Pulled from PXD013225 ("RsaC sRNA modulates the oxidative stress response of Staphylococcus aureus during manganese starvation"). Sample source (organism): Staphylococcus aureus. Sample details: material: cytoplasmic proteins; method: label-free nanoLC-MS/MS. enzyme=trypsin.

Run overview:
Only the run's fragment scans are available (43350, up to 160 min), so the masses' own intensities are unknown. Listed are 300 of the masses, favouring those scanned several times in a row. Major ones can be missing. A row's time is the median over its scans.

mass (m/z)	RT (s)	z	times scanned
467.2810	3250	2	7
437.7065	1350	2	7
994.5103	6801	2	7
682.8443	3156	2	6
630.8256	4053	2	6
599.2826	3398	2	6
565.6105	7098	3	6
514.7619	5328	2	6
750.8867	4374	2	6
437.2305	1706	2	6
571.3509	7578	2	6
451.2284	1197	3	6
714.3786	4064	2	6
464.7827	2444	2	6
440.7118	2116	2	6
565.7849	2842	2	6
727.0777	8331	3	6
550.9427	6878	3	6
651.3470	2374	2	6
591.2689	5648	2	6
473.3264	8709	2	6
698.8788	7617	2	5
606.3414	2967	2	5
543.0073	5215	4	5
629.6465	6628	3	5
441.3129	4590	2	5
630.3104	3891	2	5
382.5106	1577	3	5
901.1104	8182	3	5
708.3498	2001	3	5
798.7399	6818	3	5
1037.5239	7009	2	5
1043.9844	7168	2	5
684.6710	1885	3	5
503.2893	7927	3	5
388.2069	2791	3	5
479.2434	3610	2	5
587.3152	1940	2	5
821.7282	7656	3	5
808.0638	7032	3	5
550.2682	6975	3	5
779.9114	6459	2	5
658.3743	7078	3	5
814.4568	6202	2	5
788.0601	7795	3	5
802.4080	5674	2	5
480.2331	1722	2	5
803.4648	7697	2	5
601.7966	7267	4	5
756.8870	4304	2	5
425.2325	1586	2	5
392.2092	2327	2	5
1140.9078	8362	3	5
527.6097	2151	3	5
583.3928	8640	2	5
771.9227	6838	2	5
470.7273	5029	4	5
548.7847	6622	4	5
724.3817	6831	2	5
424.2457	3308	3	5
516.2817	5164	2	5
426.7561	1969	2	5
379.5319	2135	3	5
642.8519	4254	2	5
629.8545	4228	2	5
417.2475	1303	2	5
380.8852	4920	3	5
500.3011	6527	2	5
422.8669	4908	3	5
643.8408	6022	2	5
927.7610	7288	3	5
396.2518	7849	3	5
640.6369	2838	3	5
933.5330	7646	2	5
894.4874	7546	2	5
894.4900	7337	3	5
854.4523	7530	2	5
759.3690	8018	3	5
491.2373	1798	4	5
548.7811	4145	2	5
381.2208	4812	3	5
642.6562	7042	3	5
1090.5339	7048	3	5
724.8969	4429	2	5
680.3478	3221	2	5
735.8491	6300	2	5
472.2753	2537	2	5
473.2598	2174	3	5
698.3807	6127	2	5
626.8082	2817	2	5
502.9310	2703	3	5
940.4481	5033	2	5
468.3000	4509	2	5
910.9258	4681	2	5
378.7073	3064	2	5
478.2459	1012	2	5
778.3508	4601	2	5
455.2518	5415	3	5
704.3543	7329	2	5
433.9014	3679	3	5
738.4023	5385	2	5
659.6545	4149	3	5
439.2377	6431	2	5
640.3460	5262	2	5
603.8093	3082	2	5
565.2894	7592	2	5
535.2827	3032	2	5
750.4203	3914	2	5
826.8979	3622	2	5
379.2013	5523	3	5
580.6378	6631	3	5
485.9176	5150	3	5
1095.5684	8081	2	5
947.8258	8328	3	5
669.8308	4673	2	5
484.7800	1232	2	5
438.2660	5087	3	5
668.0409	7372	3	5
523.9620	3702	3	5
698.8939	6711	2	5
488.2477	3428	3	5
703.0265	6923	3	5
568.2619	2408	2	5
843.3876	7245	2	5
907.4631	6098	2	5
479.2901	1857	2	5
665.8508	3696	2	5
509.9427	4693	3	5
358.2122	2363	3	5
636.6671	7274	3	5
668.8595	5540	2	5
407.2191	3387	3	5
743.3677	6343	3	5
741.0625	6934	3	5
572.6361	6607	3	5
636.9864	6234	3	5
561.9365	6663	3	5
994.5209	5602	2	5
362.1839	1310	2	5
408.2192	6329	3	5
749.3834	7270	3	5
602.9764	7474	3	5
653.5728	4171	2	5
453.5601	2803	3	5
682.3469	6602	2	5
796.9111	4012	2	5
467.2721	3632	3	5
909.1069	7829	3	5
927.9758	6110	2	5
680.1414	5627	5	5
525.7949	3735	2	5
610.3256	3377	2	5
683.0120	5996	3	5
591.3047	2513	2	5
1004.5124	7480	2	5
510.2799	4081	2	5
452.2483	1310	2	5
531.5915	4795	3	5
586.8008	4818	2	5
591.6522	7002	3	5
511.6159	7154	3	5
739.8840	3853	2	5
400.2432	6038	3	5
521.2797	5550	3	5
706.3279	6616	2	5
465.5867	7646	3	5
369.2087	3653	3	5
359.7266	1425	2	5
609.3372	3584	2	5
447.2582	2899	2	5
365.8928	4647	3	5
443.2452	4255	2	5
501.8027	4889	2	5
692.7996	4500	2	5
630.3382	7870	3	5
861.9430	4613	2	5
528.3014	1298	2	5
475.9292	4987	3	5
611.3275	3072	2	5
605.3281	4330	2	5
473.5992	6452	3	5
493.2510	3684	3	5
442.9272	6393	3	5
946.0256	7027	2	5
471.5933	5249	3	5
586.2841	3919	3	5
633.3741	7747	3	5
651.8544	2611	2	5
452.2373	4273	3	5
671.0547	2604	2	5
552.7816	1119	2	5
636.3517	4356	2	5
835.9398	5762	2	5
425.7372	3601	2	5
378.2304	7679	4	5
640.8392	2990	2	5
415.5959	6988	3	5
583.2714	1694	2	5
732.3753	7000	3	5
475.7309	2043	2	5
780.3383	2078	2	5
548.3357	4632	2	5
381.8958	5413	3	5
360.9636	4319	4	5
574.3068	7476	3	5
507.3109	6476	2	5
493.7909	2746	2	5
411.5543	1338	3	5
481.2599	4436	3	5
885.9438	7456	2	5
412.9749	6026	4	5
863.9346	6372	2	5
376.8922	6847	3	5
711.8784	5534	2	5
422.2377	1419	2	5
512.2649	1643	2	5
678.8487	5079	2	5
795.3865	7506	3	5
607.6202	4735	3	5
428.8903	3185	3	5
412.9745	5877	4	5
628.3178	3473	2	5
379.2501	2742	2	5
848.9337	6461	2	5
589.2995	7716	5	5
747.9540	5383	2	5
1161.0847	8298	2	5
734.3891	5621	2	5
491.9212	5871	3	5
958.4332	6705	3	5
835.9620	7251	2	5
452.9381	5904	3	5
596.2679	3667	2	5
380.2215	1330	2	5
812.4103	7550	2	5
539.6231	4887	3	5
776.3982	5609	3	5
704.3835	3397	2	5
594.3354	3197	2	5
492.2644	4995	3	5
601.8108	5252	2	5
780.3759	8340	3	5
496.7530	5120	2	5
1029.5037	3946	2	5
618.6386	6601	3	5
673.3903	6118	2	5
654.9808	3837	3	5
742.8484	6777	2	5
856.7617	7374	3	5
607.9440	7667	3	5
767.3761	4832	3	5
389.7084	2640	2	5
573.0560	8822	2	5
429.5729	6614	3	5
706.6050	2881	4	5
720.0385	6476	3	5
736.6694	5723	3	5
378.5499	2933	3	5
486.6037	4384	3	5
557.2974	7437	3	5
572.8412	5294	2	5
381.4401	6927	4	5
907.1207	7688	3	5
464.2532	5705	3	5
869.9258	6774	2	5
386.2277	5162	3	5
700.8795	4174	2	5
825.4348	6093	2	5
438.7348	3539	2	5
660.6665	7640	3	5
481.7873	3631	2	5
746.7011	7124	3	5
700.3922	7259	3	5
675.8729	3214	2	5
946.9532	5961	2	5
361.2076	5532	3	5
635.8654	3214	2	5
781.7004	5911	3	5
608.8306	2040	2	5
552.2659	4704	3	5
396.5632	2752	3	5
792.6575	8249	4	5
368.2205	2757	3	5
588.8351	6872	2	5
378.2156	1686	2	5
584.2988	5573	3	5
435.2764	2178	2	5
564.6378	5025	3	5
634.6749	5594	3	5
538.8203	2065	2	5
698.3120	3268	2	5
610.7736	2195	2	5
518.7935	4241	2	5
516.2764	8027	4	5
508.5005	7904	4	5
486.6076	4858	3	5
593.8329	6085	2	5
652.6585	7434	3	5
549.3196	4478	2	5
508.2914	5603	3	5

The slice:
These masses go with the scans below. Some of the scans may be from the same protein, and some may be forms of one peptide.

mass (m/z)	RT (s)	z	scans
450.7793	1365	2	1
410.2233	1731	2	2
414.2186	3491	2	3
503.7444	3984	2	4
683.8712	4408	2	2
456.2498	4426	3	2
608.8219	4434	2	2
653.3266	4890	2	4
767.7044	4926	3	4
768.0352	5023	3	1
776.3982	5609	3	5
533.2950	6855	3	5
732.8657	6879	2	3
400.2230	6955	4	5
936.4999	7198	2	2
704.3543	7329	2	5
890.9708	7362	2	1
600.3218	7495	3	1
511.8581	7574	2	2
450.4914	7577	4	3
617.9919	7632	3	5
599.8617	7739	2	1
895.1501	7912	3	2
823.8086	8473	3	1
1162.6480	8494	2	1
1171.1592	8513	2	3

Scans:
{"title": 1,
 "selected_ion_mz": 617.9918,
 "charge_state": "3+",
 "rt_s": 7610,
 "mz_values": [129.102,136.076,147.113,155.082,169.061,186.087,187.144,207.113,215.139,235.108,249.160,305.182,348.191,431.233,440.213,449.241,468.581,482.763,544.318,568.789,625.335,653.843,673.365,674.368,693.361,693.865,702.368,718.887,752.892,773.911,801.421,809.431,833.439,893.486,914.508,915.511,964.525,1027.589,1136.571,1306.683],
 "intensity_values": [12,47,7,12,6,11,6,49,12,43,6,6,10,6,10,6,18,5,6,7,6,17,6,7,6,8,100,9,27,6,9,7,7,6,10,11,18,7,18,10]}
Assigned peaks:
147.113  y1 +K
305.182  y3 +GT
893.486  y8
964.525  y9 +A
482.763  y9 2+
1136.571  y11 +GD
568.789  y11 2+
625.335  y12 2+ +L
1306.683  y13 +G
653.843  y13 2+
702.368  y14 2+ +P
752.892  y15 2+ +T
809.431  y16 2+ +I
235.108  b2 +AY
348.191  b3 +I
449.241  b4 +T
129.102  y1-H2O
693.361  y14-H2O 2+
693.865  y14-NH3 2+
431.233  b4-H2O
207.113  a2
155.082  int PG
187.144  int IT-CO
215.139  int IT
440.213  int PGLGD
136.076  imm(Y)
Rank 1: AYITPGLGDAGDRLFGTK, 0.99

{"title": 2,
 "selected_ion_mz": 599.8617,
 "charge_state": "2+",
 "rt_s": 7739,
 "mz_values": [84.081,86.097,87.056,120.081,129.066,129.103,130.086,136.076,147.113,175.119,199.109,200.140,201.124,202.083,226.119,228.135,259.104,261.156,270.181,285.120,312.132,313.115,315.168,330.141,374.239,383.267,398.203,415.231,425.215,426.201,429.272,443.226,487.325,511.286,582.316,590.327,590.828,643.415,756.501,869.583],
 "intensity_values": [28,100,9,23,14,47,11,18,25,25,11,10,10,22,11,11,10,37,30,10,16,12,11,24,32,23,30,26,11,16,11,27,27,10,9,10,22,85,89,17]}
Assigned peaks:
147.113  y1 +K
261.156  y2 +N
374.239  y3 +L
487.325  y4 +I
643.415  y6 +GV
756.501  y7 +L
869.583  y8 +I
129.066  b2 +AG
330.141  b4 +SN
443.226  b5 +I
129.103  y1-H2O
130.086  y1-NH3
312.132  b4-H2O
313.115  b4-NH3
425.215  b5-H2O
426.201  b5-NH3
415.231  a5
200.140  int NI-CO
202.083  int SN
228.135  int NI
259.104  int GSN
270.181  int LGV
315.168  int SNI
383.267  int ILGV
84.081  imm(K-NH3)
86.097  imm(L/I)
87.056  imm(N)
Rank 1: AGSNILGVILNK, 0.99

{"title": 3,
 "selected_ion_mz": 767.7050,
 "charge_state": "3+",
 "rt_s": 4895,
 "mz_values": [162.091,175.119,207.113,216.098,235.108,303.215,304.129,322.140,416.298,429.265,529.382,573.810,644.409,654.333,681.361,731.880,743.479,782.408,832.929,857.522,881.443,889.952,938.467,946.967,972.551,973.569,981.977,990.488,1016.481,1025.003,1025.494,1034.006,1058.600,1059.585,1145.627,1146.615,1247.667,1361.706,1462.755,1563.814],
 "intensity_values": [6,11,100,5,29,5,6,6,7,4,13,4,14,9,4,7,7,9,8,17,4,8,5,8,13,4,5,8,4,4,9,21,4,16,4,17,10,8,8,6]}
Assigned peaks:
175.119  y1 +R
303.215  y2 +K
416.298  y3 +L
529.382  y4 +I
644.409  y5 +D
743.479  y6 +V
857.522  y7 +N
429.265  y7 2+
1058.600  y9 +SN
1145.627  y10 +S
235.108  b2 +SF
322.140  b3 +S
1025.003  y19-NH3 2+
304.129  b3-H2O
207.113  a2
216.098  int NT
Rank 1: SFSSNNTTTNTSSNNVDILKR at M+1, 0.90

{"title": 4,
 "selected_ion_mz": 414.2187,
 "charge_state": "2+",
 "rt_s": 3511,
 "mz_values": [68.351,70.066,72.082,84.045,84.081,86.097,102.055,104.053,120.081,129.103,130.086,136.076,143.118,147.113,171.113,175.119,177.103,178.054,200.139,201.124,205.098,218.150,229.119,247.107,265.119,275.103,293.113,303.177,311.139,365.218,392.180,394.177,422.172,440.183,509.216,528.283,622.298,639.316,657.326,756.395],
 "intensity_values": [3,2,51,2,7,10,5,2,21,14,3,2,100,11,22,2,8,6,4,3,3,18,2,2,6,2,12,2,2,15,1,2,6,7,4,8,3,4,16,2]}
Assigned peaks:
147.113  y1 +K
218.150  y2 +A
365.218  y3 +F
528.283  y4 +Y
657.326  y5 +E
756.395  y6 +V
171.113  b2 +AV
129.103  y1-H2O
130.086  y1-NH3
200.139  y2-H2O
201.124  y2-NH3
639.316  y5-H2O
143.118  a2
229.119  int VE
265.119  int EY-CO
275.103  int EY-H2O
293.113  int EY
311.139  int YF
392.180  int VEY
422.172  int EYF-H2O
440.183  int EYF
72.082  imm(V)
84.045  imm(E-H2O)
84.081  imm(K-NH3)
102.055  imm(E)
120.081  imm(F)
136.076  imm(Y)
Rank 1: AVEYFAK, 0.99

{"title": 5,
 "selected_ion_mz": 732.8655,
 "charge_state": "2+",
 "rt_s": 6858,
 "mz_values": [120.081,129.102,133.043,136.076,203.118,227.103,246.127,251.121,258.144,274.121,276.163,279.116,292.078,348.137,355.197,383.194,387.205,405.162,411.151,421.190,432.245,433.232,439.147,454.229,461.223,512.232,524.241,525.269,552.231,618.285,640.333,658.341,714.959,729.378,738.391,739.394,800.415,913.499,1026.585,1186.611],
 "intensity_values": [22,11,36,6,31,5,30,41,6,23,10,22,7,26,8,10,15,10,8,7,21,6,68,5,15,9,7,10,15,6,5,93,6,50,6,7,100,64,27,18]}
Assigned peaks:
432.245  y4
658.341  y6 +PE
729.378  y7 +A
800.415  y8 +A
913.499  y9 +I
1026.585  y10 +L
1186.611  y11 +C(cam)
279.116  b2 +FM
439.147  b3 +C(cam)
552.231  b4 +L
129.102  y1-H2O
258.144  y2-H2O
640.333  y6-H2O
251.121  a2
411.151  a3
227.103  int PE
246.127  int C(cam)L-CO
274.121  int C(cam)L
292.078  int MC(cam)
383.194  int PEGV
387.205  int C(cam)LI
405.162  int MC(cam)L
512.232  int PEGVE
120.081  imm(F)
133.043  imm(C(cam))
Rank 1: FMC(cam)LIAAPEGVEK, 0.99

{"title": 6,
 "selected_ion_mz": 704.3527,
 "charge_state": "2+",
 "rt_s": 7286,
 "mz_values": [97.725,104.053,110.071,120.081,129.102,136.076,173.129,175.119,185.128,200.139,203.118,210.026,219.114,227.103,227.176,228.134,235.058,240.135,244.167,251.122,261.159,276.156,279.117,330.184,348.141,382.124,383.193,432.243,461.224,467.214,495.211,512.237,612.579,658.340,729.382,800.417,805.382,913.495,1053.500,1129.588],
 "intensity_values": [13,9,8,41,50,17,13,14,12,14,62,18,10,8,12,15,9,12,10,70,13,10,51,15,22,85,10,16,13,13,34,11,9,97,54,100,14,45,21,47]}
Against scan 5, the neutral mass is about 57.03 Da lighter. Recurring here: scan 5's b2, y4, y6, y7, y8 and y9. Shifted by that mass: scan 5's b3 to 382.124, b4 to 495.211, y11 to 1129.588.
Assigned peaks:
276.156  y2 +EK
432.243  y4 +GV
658.340  y6 +PE
729.382  y7 +A
800.417  y8 +A
913.495  y9 +I
1129.588  y11 +CL
279.117  b2 +FM
382.124  b3 +C
495.211  b4 +L
129.102  y1-H2O
251.122  a2
467.214  a4
185.128  int IA
227.103  int PE
227.176  int LI
235.058  int MC
240.135  int AAP
330.184  int CLI
348.141  int MCL
383.193  int PEGV
461.224  int MCLI
512.237  int PEGVE
104.053  imm(M)
120.081  imm(F)
Rank 1: FMCLIAAPEGVEK, 0.99

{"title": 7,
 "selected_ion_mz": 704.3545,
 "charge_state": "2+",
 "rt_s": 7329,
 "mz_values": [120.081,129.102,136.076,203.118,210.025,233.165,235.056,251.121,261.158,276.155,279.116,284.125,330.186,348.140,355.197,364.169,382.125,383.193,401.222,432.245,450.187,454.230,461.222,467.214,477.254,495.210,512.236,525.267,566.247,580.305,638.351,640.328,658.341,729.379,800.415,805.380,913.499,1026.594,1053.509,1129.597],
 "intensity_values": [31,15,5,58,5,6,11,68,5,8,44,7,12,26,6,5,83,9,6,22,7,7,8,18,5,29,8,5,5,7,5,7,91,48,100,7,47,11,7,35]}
Same precursor as scan 6. Recurring here: that scan's b4, y2, y4, y6, y7, y8, y9 and y11.
Assigned peaks:
276.155  y2 +EK
432.245  y4 +GV
658.341  y6 +PE
729.379  y7 +A
800.415  y8 +A
913.499  y9 +I
1129.597  y11 +CL
279.116  b2 +FM
382.125  b3 +C
495.210  b4 +L
129.102  y1-H2O
640.328  y6-H2O
251.121  a2
467.214  a4
235.056  int MC
284.125  int PEG
330.186  int CLI
348.140  int MCL
383.193  int PEGV
401.222  int CLIA
461.222  int MCLI
512.236  int PEGVE
120.081  imm(F)
Rank 1: FMCLIAAPEGVEK, 0.99

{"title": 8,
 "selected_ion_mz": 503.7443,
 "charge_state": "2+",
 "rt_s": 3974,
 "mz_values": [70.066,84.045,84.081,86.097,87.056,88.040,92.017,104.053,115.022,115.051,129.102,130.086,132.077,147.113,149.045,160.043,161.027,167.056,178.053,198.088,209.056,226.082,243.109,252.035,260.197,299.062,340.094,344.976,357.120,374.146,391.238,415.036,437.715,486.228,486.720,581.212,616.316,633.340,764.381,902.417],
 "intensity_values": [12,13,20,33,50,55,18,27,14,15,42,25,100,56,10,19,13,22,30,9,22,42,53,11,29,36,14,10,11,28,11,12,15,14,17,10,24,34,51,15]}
Assigned peaks:
147.113  y1 +K
260.197  y2 +L
391.238  y3 +M
633.340  y5 +QN
764.381  y6 +M
243.109  b2 +NQ
374.146  b3 +M
129.102  y1-H2O
130.086  y1-NH3
616.316  y5-NH3
226.082  b2-NH3
357.120  b3-NH3
87.056  a1
84.045  imm(Q-NH3)
84.081  imm(K-NH3)
86.097  imm(L/I)
104.053  imm(M)
Rank 1: NQMQNMLK, 0.99

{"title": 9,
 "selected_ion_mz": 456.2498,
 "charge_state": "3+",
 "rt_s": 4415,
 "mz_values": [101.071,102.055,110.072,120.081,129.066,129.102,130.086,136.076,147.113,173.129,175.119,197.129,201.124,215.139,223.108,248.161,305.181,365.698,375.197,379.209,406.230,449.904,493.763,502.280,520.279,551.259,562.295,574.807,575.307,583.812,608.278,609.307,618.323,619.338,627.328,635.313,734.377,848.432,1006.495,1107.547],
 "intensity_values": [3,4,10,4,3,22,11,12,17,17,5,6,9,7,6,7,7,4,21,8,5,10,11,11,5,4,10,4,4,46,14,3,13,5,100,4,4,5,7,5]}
Assigned peaks:
147.113  y1 +K
248.161  y2 +T
305.181  y3 +G
406.230  y4 +T
619.338  y6 +VN
502.280  y9 2+ +IRD
583.812  y10 2+ +Y
627.328  y11 2+ +S
201.124  b2 +LS
129.102  y1-H2O
130.086  y1-NH3
493.763  y9-NH3 2+
574.807  y10-H2O 2+
618.323  y11-H2O 2+
365.698  b6-H2O 2+
173.129  a2
136.076  imm(Y)
575.307  y10-H2O 2+ M+1
Rank 1: LSYIRDVNTGTK, 0.99

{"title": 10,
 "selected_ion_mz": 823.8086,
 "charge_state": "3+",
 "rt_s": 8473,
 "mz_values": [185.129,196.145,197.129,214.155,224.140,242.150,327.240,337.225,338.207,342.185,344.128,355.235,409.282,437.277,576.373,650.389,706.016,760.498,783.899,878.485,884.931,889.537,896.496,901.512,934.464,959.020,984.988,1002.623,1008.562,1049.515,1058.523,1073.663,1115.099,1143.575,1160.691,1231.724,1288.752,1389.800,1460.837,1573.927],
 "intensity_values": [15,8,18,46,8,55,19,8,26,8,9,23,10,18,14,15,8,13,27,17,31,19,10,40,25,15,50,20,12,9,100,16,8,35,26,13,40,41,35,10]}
Assigned peaks:
576.373  y5
760.498  y7 +AI
889.537  y8 +E
1002.623  y9 +I
1073.663  y10 +A
1160.691  y11 +S
1231.724  y12 +A
1288.752  y13 +G
1389.800  y14 +T
1460.837  y15 +A
1573.927  y16 +L
901.512  y18 2+ +PM
959.020  y19 2+ +D
1008.562  y20 2+ +V
242.150  b2 +QI
355.235  b3 +I
896.496  b8
224.140  b2-H2O
337.225  b3-H2O
338.207  b3-NH3
437.277  b4-NH3
650.389  b6-H2O
878.485  b8-H2O
214.155  a2
327.240  a3
185.129  int LA
342.185  int PML
344.128  int DPM
Rank 1: QIIVVDPMLATGASAIEAITSLKK, 0.99

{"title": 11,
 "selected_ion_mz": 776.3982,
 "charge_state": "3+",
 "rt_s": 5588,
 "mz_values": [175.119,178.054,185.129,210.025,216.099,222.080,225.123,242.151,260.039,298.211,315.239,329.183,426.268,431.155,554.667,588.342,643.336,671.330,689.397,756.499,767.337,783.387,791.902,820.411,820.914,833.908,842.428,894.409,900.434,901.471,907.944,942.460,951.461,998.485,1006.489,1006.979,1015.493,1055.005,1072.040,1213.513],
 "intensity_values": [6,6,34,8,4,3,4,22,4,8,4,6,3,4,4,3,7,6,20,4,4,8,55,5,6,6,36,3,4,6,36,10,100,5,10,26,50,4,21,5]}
Assigned peaks:
175.119  y1 +R
588.342  y5
689.397  y6 +T
901.471  y8 +PD
643.336  y11 2+ +RNN
791.902  y14 2+ +PAE
907.944  y16 2+ +MT
951.461  y17 2+ +S
1015.493  y18 2+ +Q
1072.040  y19 2+ +I
185.129  b2 +AI
298.211  b3 +I
426.268  b4 +Q
998.485  y9-NH3
783.387  y14-NH3 2+
833.908  y15-NH3 2+
942.460  y17-H2O 2+
1006.489  y18-H2O 2+
1006.979  y18-NH3 2+
216.099  int QS
242.151  int IQ
329.183  int IQS
Rank 1: AIIQSMTPAERNNPDTLNVSR, 0.99

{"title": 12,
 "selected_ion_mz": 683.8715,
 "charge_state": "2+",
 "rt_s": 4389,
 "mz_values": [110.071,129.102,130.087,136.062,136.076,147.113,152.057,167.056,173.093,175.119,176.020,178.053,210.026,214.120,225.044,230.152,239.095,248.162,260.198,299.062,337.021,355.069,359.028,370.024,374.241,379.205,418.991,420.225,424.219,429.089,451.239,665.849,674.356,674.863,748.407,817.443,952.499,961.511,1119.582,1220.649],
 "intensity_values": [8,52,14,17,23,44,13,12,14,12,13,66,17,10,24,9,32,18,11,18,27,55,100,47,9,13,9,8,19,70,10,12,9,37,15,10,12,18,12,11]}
Assigned peaks:
147.113  y1 +K
248.162  y2 +T
748.407  b6
961.511  b8 +VN
1119.582  b10 +TG
1220.649  b11 +T
129.102  y1-H2O
130.087  y1-NH3
230.152  y2-H2O
674.863  precursor-H2O 2+
136.076  imm(Y)
Rank 1: LSYIRDVNTGTK, 0.90

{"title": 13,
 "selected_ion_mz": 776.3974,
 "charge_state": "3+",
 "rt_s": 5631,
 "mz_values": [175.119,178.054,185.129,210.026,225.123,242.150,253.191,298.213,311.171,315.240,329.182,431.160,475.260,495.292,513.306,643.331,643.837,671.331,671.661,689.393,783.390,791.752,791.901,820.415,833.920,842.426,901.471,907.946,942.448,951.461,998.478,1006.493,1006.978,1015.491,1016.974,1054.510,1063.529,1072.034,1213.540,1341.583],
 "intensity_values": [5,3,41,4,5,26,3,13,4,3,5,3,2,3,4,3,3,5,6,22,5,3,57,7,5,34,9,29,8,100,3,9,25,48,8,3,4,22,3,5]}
The same precursor as scan 11. The peaks in common include that scan's y6, y8, y11 2+, y14 2+, y16 2+, y17 2+, y18 2+ and y19 2+.
Assigned peaks:
175.119  y1 +R
475.260  y4 +NVS
689.393  y6 +TL
901.471  y8 +PD
643.331  y11 2+ +RNN
791.901  y14 2+ +PAE
842.426  y15 2+ +T
907.946  y16 2+ +M
951.461  y17 2+ +S
1015.491  y18 2+ +Q
1072.034  y19 2+ +I
185.129  b2 +AI
298.213  b3 +I
513.306  b5 +QS
783.390  y14-NH3 2+
833.920  y15-NH3 2+
942.448  y17-H2O 2+
1006.493  y18-H2O 2+
1006.978  y18-NH3 2+
1063.529  y19-NH3 2+
495.292  b5-H2O
242.150  int IQ
311.171  int IQS-H2O
329.182  int IQS
643.837  y11 2+ M+1
Rank 1: AIIQSMTPAERNNPDTLNVSR, 0.99

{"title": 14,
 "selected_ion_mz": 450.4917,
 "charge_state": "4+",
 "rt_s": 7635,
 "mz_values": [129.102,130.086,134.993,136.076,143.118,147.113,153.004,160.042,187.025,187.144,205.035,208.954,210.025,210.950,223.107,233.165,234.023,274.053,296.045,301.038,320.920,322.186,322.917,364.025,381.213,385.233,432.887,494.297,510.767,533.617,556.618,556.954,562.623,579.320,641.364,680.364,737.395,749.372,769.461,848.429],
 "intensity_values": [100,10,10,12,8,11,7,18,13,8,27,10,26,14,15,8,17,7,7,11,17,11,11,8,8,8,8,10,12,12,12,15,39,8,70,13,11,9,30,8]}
Relative to scan 9, this peptide measures about 432.21 Da heavier. Moved by the same mass: that scan's y1 to 579.320 (y4 here), y2 to 680.364 (y5 here), y3 to 737.395 (y6 here).
Assigned peaks:
322.186  y2 +FR
579.320  y4 +KE
680.364  y5 +T
737.395  y6 +G
533.617  y13 3+
562.623  y14 3+ +S
136.076  imm(Y)
Rank 1: LSYIRDVNTGTKEFR, 0.90

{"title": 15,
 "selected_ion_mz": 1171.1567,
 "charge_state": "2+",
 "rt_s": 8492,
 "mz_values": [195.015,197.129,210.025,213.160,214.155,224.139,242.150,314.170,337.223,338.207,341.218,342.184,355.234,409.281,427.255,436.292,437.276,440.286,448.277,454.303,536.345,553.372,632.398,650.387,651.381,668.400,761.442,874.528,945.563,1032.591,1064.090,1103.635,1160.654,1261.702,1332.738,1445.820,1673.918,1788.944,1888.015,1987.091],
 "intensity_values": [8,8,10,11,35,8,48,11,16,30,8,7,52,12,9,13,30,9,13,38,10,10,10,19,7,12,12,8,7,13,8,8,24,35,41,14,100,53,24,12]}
Against scan 10, this peptide measures about 128.11 Da lighter. Recurring here: scan 10's b2 and b3. Moved by the same mass: scan 10's y5 to 448.277 (y4 here), y7 to 632.398 (y6 here), y8 to 761.442 (y7 here), y9 to 874.528 (y8 here), y10 to 945.563 (y9 here).
Assigned peaks:
448.277  y4
632.398  y6 +AI
761.442  y7 +E
874.528  y8 +I
945.563  y9 +A
1032.591  y10 +S
1103.635  y11 +A
1160.654  y12 +G
1261.702  y13 +T
1332.738  y14 +A
1445.820  y15 +L
1673.918  y17 +PM
1788.944  y18 +D
1888.015  y19 +V
1987.091  y20 +V
242.150  b2 +QI
355.234  b3 +I
454.303  b4 +V
553.372  b5 +V
668.400  b6 +D
224.139  b2-H2O
337.223  b3-H2O
338.207  b3-NH3
436.292  b4-H2O
437.276  b4-NH3
536.345  b5-NH3
650.387  b6-H2O
214.155  a2
213.160  int IV
314.170  int VVD
342.184  int PML
427.255  int IVVD
Rank 1: QIIVVDPMLATGASAIEAITSLK, 0.99

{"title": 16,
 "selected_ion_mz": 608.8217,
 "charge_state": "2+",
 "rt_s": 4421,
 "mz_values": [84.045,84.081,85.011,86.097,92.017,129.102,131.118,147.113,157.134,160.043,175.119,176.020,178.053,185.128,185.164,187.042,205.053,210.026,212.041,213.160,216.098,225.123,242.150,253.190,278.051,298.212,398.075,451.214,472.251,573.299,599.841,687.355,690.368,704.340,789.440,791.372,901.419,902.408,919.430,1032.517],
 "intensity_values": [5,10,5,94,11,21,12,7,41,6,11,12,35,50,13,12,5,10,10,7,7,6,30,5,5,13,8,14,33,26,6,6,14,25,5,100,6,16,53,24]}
Relative to scan 13, the neutral mass is about 1110.54 Da lighter. The peaks in common include scan 13's b2, b3 and y1.
Assigned peaks:
175.119  y1 +R
472.251  y4 +PAE
573.299  y5 +T
704.340  y6 +M
791.372  y7 +S
919.430  y8 +Q
1032.517  y9 +I
185.128  b2 +AI
298.212  b3 +I
901.419  y8-H2O
902.408  y8-NH3
451.214  y8-H2O 2+
157.134  a2
216.098  int QS
242.150  int IQ
84.045  imm(E-H2O)
86.097  imm(L/I)
Rank 1: AIIQSMTPAER, 0.99

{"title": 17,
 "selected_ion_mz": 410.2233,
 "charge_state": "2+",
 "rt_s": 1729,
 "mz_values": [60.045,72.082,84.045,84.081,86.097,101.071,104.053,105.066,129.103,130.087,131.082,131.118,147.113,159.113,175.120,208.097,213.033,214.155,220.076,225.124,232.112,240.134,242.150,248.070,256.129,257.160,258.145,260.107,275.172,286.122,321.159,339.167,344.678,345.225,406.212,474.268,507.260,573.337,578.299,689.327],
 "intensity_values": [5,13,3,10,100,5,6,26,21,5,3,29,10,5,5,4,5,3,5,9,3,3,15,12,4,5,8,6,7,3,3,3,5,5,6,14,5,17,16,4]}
Assigned peaks:
147.113  y1 +K
275.172  y2 +Q
406.212  y3 +M
507.260  y4 +T
578.299  y5 +A
242.150  b2 +LQ
129.103  y1-H2O
130.087  y1-NH3
257.160  y2-H2O
258.145  y2-NH3
689.327  y6-NH3
344.678  y6-H2O 2+
225.124  b2-NH3
214.155  a2
232.112  int MQ-CO
260.107  int MQ
84.045  imm(Q-NH3)
84.081  imm(K-NH3)
86.097  imm(L/I)
101.071  imm(Q)
104.053  imm(M)
Rank 1: LQATMQK, 0.99

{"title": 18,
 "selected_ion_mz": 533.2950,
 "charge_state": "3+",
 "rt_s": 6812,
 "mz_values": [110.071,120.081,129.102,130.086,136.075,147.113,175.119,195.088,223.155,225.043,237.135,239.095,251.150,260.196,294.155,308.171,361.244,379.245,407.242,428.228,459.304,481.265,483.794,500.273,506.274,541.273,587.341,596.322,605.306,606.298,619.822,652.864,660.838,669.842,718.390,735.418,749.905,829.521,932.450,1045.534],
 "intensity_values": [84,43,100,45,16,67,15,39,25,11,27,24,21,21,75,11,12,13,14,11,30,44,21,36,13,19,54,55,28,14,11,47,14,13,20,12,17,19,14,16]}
Assigned peaks:
147.113  y1 +K
260.196  y2 +L
361.244  y3 +T
587.341  y5 +PE
596.322  y10 2+
652.864  y11 2+ +I
481.265  y12 3+ +H
749.905  y13 2+ +G
500.273  y13 3+
294.155  b3 +VGH
407.242  b4 +I
506.274  b9 2+
669.842  b12 2+ +PET
130.086  y1-NH3
237.135  y4-NH3 2+
660.838  b12-H2O 2+
129.102  a2
379.245  a4
195.088  int GH
223.155  int HI-CO
251.150  int HI
308.171  int GHI
110.071  imm(H)
136.075  imm(Y)
Rank 1: VGHIGLYRDPETLK, 0.99

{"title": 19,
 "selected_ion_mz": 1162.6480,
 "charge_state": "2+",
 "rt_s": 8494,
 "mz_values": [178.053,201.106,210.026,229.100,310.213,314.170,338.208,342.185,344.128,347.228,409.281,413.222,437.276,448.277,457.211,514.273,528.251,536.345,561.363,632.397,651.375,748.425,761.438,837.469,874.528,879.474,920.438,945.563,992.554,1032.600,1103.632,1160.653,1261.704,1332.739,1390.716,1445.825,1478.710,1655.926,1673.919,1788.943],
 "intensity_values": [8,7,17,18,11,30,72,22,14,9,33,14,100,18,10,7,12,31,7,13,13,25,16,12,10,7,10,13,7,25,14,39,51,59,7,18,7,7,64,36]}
Compared with scan 15, this peptide measures about 17.02 Da lighter. The peaks in common include that scan's y10, y11, y12, y13, y14, y15, y17 and y18. Shifted by that mass: that scan's b3 to 338.208, b4 to 437.276, b5 to 536.345, b6 to 651.375.
Assigned peaks:
347.228  y3 +SLK
448.277  y4 +T
561.363  y5 +I
632.397  y6 +A
761.438  y7 +E
874.528  y8 +I
945.563  y9 +A
1032.600  y10 +S
1103.632  y11 +A
1160.653  y12 +G
1261.704  y13 +T
1332.739  y14 +A
1445.825  y15 +L
1673.919  y17 +PM
837.469  y17 2+
1788.943  y18 +D
338.208  b3 +(pyro)-QII
437.276  b4 +V
536.345  b5 +V
651.375  b6 +D
748.425  b7 +P
879.474  b8 +M
992.554  b9 +L
310.213  a3
409.281  a4
201.106  int PM-CO
229.100  int PM
314.170  int VVD
342.185  int PML
344.128  int DPM
413.222  int PMLA
457.211  int DPML
514.273  int PMLAT
Rank 1: (pyro)-QIIVVDPMLATGASAIEAITSLK, 0.99

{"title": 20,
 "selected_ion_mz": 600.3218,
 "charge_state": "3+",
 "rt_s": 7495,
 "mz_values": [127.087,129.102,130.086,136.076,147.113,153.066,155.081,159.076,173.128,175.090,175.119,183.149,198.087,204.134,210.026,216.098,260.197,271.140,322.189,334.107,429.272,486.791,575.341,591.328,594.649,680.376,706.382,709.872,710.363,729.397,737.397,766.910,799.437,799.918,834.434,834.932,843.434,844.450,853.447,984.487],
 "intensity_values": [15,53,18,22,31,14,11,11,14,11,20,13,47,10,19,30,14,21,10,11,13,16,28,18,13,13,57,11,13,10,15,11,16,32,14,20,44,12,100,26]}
The same neutral mass as scan 14, in a different charge state, but 2 min earlier. The peaks in common include scan 14's y2, y5 and y6.
Assigned peaks:
175.119  y1 +R
322.189  y2 +F
680.376  y5 +TKE
737.397  y6 +G
799.918  y13 2+
843.434  y14 2+ +S
709.872  y12-NH3 2+
834.434  y14-H2O 2+
834.932  y14-NH3 2+
173.128  a2
594.649  precursor-NH3 3+
136.076  imm(Y)
Rank 1: LSYIRDVNTGTKEFR, 0.90
Likely co-fragmented peptide: GSAMFMSDLIK (2+), giving y1 147.113, b3 216.098, y2 260.197, y5 575.341, y6 706.382, y7 853.447, y8 984.487

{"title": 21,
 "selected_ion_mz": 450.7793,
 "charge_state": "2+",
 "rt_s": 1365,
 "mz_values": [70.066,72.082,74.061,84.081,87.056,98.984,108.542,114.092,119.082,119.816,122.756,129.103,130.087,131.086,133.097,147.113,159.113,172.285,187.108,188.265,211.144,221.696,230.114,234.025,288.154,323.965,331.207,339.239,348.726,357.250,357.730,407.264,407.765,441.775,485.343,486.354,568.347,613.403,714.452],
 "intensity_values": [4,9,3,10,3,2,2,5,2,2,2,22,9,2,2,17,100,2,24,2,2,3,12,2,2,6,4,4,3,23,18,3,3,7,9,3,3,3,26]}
Assigned peaks:
147.113  y1 +K
357.250  y3 +PI
485.343  y4 +K
613.403  y5 +Q
714.452  y6 +T
357.730  y6 2+
407.264  y7 2+ +V
187.108  b2 +SV
288.154  b3 +T
129.103  y1-H2O
130.087  y1-NH3
339.239  y3-H2O
348.726  y6-H2O 2+
159.113  a2
441.775  precursor-H2O 2+
211.144  int PI
230.114  int TQ
70.066  imm(P)
72.082  imm(V)
74.061  imm(T)
84.081  imm(K-NH3)
407.765  y7 2+ M+1
Rank 1: SVTQKPIK, 0.99

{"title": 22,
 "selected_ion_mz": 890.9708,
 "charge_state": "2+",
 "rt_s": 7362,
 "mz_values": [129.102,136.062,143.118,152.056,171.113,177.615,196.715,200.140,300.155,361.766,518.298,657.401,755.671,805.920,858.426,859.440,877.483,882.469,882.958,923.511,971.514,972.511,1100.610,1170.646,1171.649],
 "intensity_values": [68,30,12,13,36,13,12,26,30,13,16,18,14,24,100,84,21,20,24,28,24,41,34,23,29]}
Assigned peaks:
518.298  y4
858.426  y7 +PQD
971.514  y8 +L
1170.646  y10 +AK
171.113  b2 +AV
300.155  b3 +E
143.118  a2
972.511  y8 M+1
1171.649  y10 M+1
Rank 1: AVEYFAKLPQDITER at M+1, 0.90

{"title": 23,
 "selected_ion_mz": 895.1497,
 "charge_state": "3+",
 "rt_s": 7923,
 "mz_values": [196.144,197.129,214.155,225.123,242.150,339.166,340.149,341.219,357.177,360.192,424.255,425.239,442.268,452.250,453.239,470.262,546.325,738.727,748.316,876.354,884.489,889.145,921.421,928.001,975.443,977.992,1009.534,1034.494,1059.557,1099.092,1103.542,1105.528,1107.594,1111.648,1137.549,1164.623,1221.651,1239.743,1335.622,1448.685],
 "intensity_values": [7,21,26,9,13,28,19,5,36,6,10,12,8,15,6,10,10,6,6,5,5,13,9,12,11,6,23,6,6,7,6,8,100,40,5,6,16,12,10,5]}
Assigned peaks:
546.325  y5
1111.648  y10
1239.743  y11 +K
884.489  y16 2+
928.001  y17 2+ +S
1009.534  y18 2+ +Y
1107.594  y20 2+ +PV
1221.651  y22 2+ +DI
242.150  b2 +QI
357.177  b3 +D
470.262  b4 +I
225.123  b2-NH3
339.166  b3-H2O
340.149  b3-NH3
452.250  b4-H2O
453.239  b4-NH3
214.155  a2
442.268  a4
889.145  precursor-H2O 3+
197.129  int PV
360.192  int PVY
425.239  int DIPV
Rank 1: QIDIPVYSEGDQVKPQQIVTNALK, 0.90
Likely co-fragmented peptide: GLGLLTEAIKDDQMER (2+), giving b4 341.219, y8 1034.494, y9 1105.528, y11 1335.622

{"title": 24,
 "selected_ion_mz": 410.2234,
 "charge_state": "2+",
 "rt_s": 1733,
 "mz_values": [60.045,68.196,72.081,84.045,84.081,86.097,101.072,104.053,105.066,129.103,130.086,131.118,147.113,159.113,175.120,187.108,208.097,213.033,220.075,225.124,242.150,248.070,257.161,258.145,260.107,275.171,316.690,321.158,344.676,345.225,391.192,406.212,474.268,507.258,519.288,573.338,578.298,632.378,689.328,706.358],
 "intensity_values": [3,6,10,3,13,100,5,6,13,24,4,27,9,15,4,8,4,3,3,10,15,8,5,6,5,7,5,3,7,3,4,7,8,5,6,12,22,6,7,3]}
Same precursor as scan 17 and at about the same time. Recurring here: scan 17's b2, y1, y2, y3, y4 and y5.
Assigned peaks:
147.113  y1 +K
275.171  y2 +Q
406.212  y3 +M
507.258  y4 +T
578.298  y5 +A
706.358  y6 +Q
242.150  b2 +LQ
129.103  y1-H2O
130.086  y1-NH3
257.161  y2-H2O
258.145  y2-NH3
689.328  y6-NH3
344.676  y6-H2O 2+
225.124  b2-NH3
260.107  int MQ
84.045  imm(Q-NH3)
84.081  imm(K-NH3)
86.097  imm(L/I)
101.072  imm(Q)
104.053  imm(M)
Rank 1: LQATMQK, 0.99

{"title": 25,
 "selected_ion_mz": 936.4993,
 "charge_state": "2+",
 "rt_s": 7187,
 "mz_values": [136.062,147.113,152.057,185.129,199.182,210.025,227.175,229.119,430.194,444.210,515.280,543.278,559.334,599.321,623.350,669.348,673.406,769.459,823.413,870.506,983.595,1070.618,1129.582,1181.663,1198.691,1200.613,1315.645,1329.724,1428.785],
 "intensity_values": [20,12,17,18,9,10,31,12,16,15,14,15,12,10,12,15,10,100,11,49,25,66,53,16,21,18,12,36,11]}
Assigned peaks:
147.113  y1 +K
769.459  y7
870.506  y8 +T
983.595  y9 +L
1070.618  y10 +S
1198.691  y11 +Q
1329.724  y12 +M
1428.785  y13 +V
185.129  b2 +AL
444.210  b5 +GSD
543.278  b6 +V
1200.613  b12
1181.663  y11-NH3
515.280  a6
623.350  int PGQQVI
Rank 1: ALGSDVMQSLTPGQQVIK, 0.99

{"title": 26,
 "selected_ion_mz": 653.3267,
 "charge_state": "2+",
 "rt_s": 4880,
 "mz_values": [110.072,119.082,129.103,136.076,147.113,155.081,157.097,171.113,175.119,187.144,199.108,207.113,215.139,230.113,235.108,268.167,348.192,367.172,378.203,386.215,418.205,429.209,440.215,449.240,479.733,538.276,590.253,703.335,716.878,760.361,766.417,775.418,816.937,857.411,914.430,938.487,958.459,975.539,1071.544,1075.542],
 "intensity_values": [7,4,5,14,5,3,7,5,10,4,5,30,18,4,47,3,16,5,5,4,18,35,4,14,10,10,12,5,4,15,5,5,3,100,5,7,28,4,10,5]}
Compared with scan 1, this peptide measures about 546.31 Da lighter. Recurring here: that scan's b2, b3 and b4. Moved by the same mass, divided by the ion's charge: that scan's y9 to 418.205 (y4 here), y11 to 590.253 (y6 here), y13 to 760.361 (y8 here), y14 2+ to 429.209 (y9 2+ here), y15 2+ to 479.733 (y10 2+ here).
Assigned peaks:
175.119  y1 +R
418.205  y4 +AGD
590.253  y6 +GD
703.335  y7 +L
760.361  y8 +G
857.411  y9 +P
429.209  y9 2+
958.459  y10 +T
479.733  y10 2+
1071.544  y11 +I
235.108  b2 +AY
348.192  b3 +I
449.240  b4 +T
207.113  a2
155.081  int PG
171.113  int GL
187.144  int IT-CO
199.108  int TP
215.139  int IT
268.167  int PGL
378.203  int YIT
440.215  int PGLGD
136.076  imm(Y)
Rank 1: AYITPGLGDAGDR, 0.99

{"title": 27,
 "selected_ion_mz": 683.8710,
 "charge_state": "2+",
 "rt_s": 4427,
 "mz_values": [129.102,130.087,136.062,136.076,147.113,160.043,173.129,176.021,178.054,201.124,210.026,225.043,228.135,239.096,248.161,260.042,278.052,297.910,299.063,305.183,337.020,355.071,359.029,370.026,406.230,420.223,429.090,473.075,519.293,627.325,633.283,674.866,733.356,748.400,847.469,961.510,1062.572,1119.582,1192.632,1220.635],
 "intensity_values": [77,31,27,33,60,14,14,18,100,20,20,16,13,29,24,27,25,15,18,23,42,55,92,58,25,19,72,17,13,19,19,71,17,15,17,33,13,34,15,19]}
Same neutral mass as scan 9, at another charge and at about the same time. Recurring here: that scan's b2, y1, y2, y3, y4 and y11 2+.
Assigned peaks:
147.113  y1 +K
248.161  y2 +T
305.183  y3 +G
406.230  y4 +T
627.325  y11 2+
201.124  b2 +LS
748.400  b6
847.469  b7 +V
961.510  b8 +N
1062.572  b9 +T
1119.582  b10 +G
1220.635  b11 +T
129.102  y1-H2O
130.087  y1-NH3
173.129  a2
1192.632  a11
674.866  precursor-H2O 2+
136.076  imm(Y)
Rank 1: LSYIRDVNTGTK, 0.99

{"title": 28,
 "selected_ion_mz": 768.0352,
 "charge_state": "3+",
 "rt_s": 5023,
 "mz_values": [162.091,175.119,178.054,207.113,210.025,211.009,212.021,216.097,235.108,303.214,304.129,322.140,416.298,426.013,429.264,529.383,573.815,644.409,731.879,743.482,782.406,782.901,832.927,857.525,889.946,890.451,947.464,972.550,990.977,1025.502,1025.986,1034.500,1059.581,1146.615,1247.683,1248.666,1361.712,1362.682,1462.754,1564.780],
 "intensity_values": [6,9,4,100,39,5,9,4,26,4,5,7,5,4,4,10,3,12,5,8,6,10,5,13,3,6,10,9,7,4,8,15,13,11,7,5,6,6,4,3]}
Assigned peaks:
1564.780  y13
782.901  y13 2+
Rank 1: MRESSFTLDDFLEQ(deam)LDQVK, 0.15 or MRESSFTLDDFLEQLDQVK at M+1, 0.10 or MRESSFTLDDFLEQLDQ(deam)VK, 0.10 or another sequence or form, 0.65

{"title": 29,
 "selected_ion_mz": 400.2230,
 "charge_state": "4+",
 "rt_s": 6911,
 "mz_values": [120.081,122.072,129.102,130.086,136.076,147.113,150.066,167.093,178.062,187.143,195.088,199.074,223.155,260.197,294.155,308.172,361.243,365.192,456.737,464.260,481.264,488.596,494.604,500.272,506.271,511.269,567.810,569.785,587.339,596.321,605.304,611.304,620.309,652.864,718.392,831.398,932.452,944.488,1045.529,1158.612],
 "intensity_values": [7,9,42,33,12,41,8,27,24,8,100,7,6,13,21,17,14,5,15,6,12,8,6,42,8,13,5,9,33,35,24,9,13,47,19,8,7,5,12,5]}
Same neutral mass as scan 18, at another charge, but 2 min later. The peaks in common include scan 18's y1, y2, y3, y5, y10 2+, y11 2+, y12 3+ and y13 3+.
Assigned peaks:
147.113  y1 +K
260.197  y2 +L
361.243  y3 +T
587.339  y5 +PE
511.269  y8 2+ +YRD
567.810  y9 2+ +L
596.321  y10 2+ +G
652.864  y11 2+ +I
481.264  y12 3+ +H
500.272  y13 3+ +G
294.155  b3 +VGH
464.260  b5 +IG
506.271  b9 2+
130.086  y1-NH3
129.102  a2
167.093  int GH-CO
195.088  int GH
308.172  int GHI
365.192  int GHIG
136.076  imm(Y)
Rank 1: VGHIGLYRDPETLK, 0.99

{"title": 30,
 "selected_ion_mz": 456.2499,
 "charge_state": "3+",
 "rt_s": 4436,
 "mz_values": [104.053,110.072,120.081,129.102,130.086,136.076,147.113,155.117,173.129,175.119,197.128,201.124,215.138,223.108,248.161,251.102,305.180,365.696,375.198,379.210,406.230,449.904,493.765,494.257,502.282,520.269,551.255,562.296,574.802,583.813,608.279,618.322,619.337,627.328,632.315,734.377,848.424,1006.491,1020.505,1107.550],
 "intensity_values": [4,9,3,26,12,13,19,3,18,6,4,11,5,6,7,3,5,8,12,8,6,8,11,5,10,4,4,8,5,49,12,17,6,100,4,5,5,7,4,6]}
Same precursor as scan 9 and at about the same time. Shared peaks include scan 9's y1, y2, y3, y4, y6, y9 2+, y10 2+ and y11 2+.
Assigned peaks:
147.113  y1 +K
248.161  y2 +T
305.180  y3 +G
406.230  y4 +T
520.269  y5 +N
619.337  y6 +V
502.282  y9 2+ +IRD
583.813  y10 2+ +Y
627.328  y11 2+ +S
201.124  b2 +LS
129.102  y1-H2O
130.086  y1-NH3
493.765  y9-NH3 2+
574.802  y10-H2O 2+
618.322  y11-H2O 2+
365.696  b6-H2O 2+
173.129  a2
223.108  int SY-CO
251.102  int SY
136.076  imm(Y)
Rank 1: LSYIRDVNTGTK, 0.99

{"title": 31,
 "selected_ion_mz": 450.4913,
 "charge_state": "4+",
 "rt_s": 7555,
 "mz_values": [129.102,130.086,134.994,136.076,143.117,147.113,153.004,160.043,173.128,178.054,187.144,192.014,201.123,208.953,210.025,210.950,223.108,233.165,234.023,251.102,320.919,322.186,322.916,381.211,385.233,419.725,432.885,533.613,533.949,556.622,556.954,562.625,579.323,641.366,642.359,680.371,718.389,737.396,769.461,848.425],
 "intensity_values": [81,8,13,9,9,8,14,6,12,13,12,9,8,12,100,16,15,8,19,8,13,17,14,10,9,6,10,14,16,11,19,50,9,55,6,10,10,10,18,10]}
The same precursor as scan 14. The peaks in common include scan 14's y2, y4, y5, y6, y13 3+ and y14 3+.
Assigned peaks:
322.186  y2 +FR
579.323  y4 +KE
680.371  y5 +T
737.396  y6 +G
419.725  y7 2+ +T
718.389  y12 2+
533.613  y13 3+ +Y
562.625  y14 3+ +S
201.123  b2 +LS
173.128  a2
136.076  imm(Y)
533.949  y13 3+ M+1
Rank 1: LSYIRDVNTGTKEFR, 0.99

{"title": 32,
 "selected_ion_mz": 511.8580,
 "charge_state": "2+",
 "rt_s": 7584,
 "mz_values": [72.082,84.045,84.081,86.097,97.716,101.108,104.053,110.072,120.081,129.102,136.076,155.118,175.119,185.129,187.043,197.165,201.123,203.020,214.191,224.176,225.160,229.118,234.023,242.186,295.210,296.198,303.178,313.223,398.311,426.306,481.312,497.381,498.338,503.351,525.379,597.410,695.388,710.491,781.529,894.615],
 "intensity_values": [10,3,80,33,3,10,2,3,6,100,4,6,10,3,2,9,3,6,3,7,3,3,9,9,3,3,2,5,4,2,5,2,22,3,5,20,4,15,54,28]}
Assigned peaks:
175.119  y1 +R
498.338  y4 +PIL
597.410  y5 +V
710.491  y6 +I
781.529  y7 +A
894.615  y8 +L
242.186  b2 +KL
313.223  b3 +A
426.306  b4 +I
525.379  b5 +V
481.312  y4-NH3
224.176  b2-H2O
225.160  b2-NH3
295.210  b3-H2O
296.198  b3-NH3
101.108  a1
214.191  a2
398.311  a4
497.381  a5
503.351  precursor-NH3 2+
185.129  int LA
72.082  imm(V)
84.081  imm(K-NH3)
86.097  imm(L/I)
Rank 1: KLAIVPILR, 0.99

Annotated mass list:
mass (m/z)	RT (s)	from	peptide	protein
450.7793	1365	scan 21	SVTQKPIK	ffh
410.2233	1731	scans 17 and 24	LQATMQK	ffh
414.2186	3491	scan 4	AVEYFAK	upp
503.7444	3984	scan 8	NQMQNMLK	ffh
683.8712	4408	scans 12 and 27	LSYIRDVNTGTK	upp
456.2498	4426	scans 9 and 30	LSYIRDVNTGTK	upp
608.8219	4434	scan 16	AIIQSMTPAER	ffh
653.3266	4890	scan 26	AYITPGLGDAGDR	upp
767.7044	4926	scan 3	SFSSNNTTTNTSSNNVDILKR at M+1	gpsB
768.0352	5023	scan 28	MRESSFTLDDFLEQ(deam)LDQVK (only a guess)	ffh, if the peptide is right
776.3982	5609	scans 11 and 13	AIIQSMTPAERNNPDTLNVSR	ffh
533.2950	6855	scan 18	VGHIGLYRDPETLK	upp
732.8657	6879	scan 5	FMC(cam)LIAAPEGVEK	upp
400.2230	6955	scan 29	VGHIGLYRDPETLK	upp
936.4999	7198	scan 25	ALGSDVMQSLTPGQQVIK	ffh
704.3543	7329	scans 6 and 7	FMCLIAAPEGVEK	upp
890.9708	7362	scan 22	AVEYFAKLPQDITER at M+1	upp
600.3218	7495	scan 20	LSYIRDVNTGTKEFR	upp
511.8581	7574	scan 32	KLAIVPILR	upp
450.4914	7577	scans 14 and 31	LSYIRDVNTGTKEFR	upp
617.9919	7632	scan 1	AYITPGLGDAGDRLFGTK	upp
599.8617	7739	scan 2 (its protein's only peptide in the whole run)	AGSNILGVILNK	cap8B (rests on one peptide)
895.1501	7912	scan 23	QIDIPVYSEGDQVKPQQIVTNALK	ffh
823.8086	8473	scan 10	QIIVVDPMLATGASAIEAITSLKK	upp
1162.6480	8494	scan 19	(pyro)-QIIVVDPMLATGASAIEAITSLK	upp
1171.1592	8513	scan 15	QIIVVDPMLATGASAIEAITSLK	upp

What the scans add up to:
- Scans 1, 4, 5, 6, 7, 9, 10, 12, 14, 15, 18, 19, 20, 22, 26, 27, 29, 30, 31 and 32: 11 peptides of Uracil phosphoribosyltransferase (upp, P67395). These scans cover residues 16-30, 71-79, 97-149, 157-169 and 192-209 of its 209 residues.
- Scans 8, 11, 13, 16, 17, 21, 23, 24 and 25: 7 peptides of Signal recognition particle protein (ffh, A0AA40JKP8). These scans cover residues 10-16, 60-77, 155-178, 265-272, 378-398 and 442-449 of its 455 residues. Scan 28 may belong here too.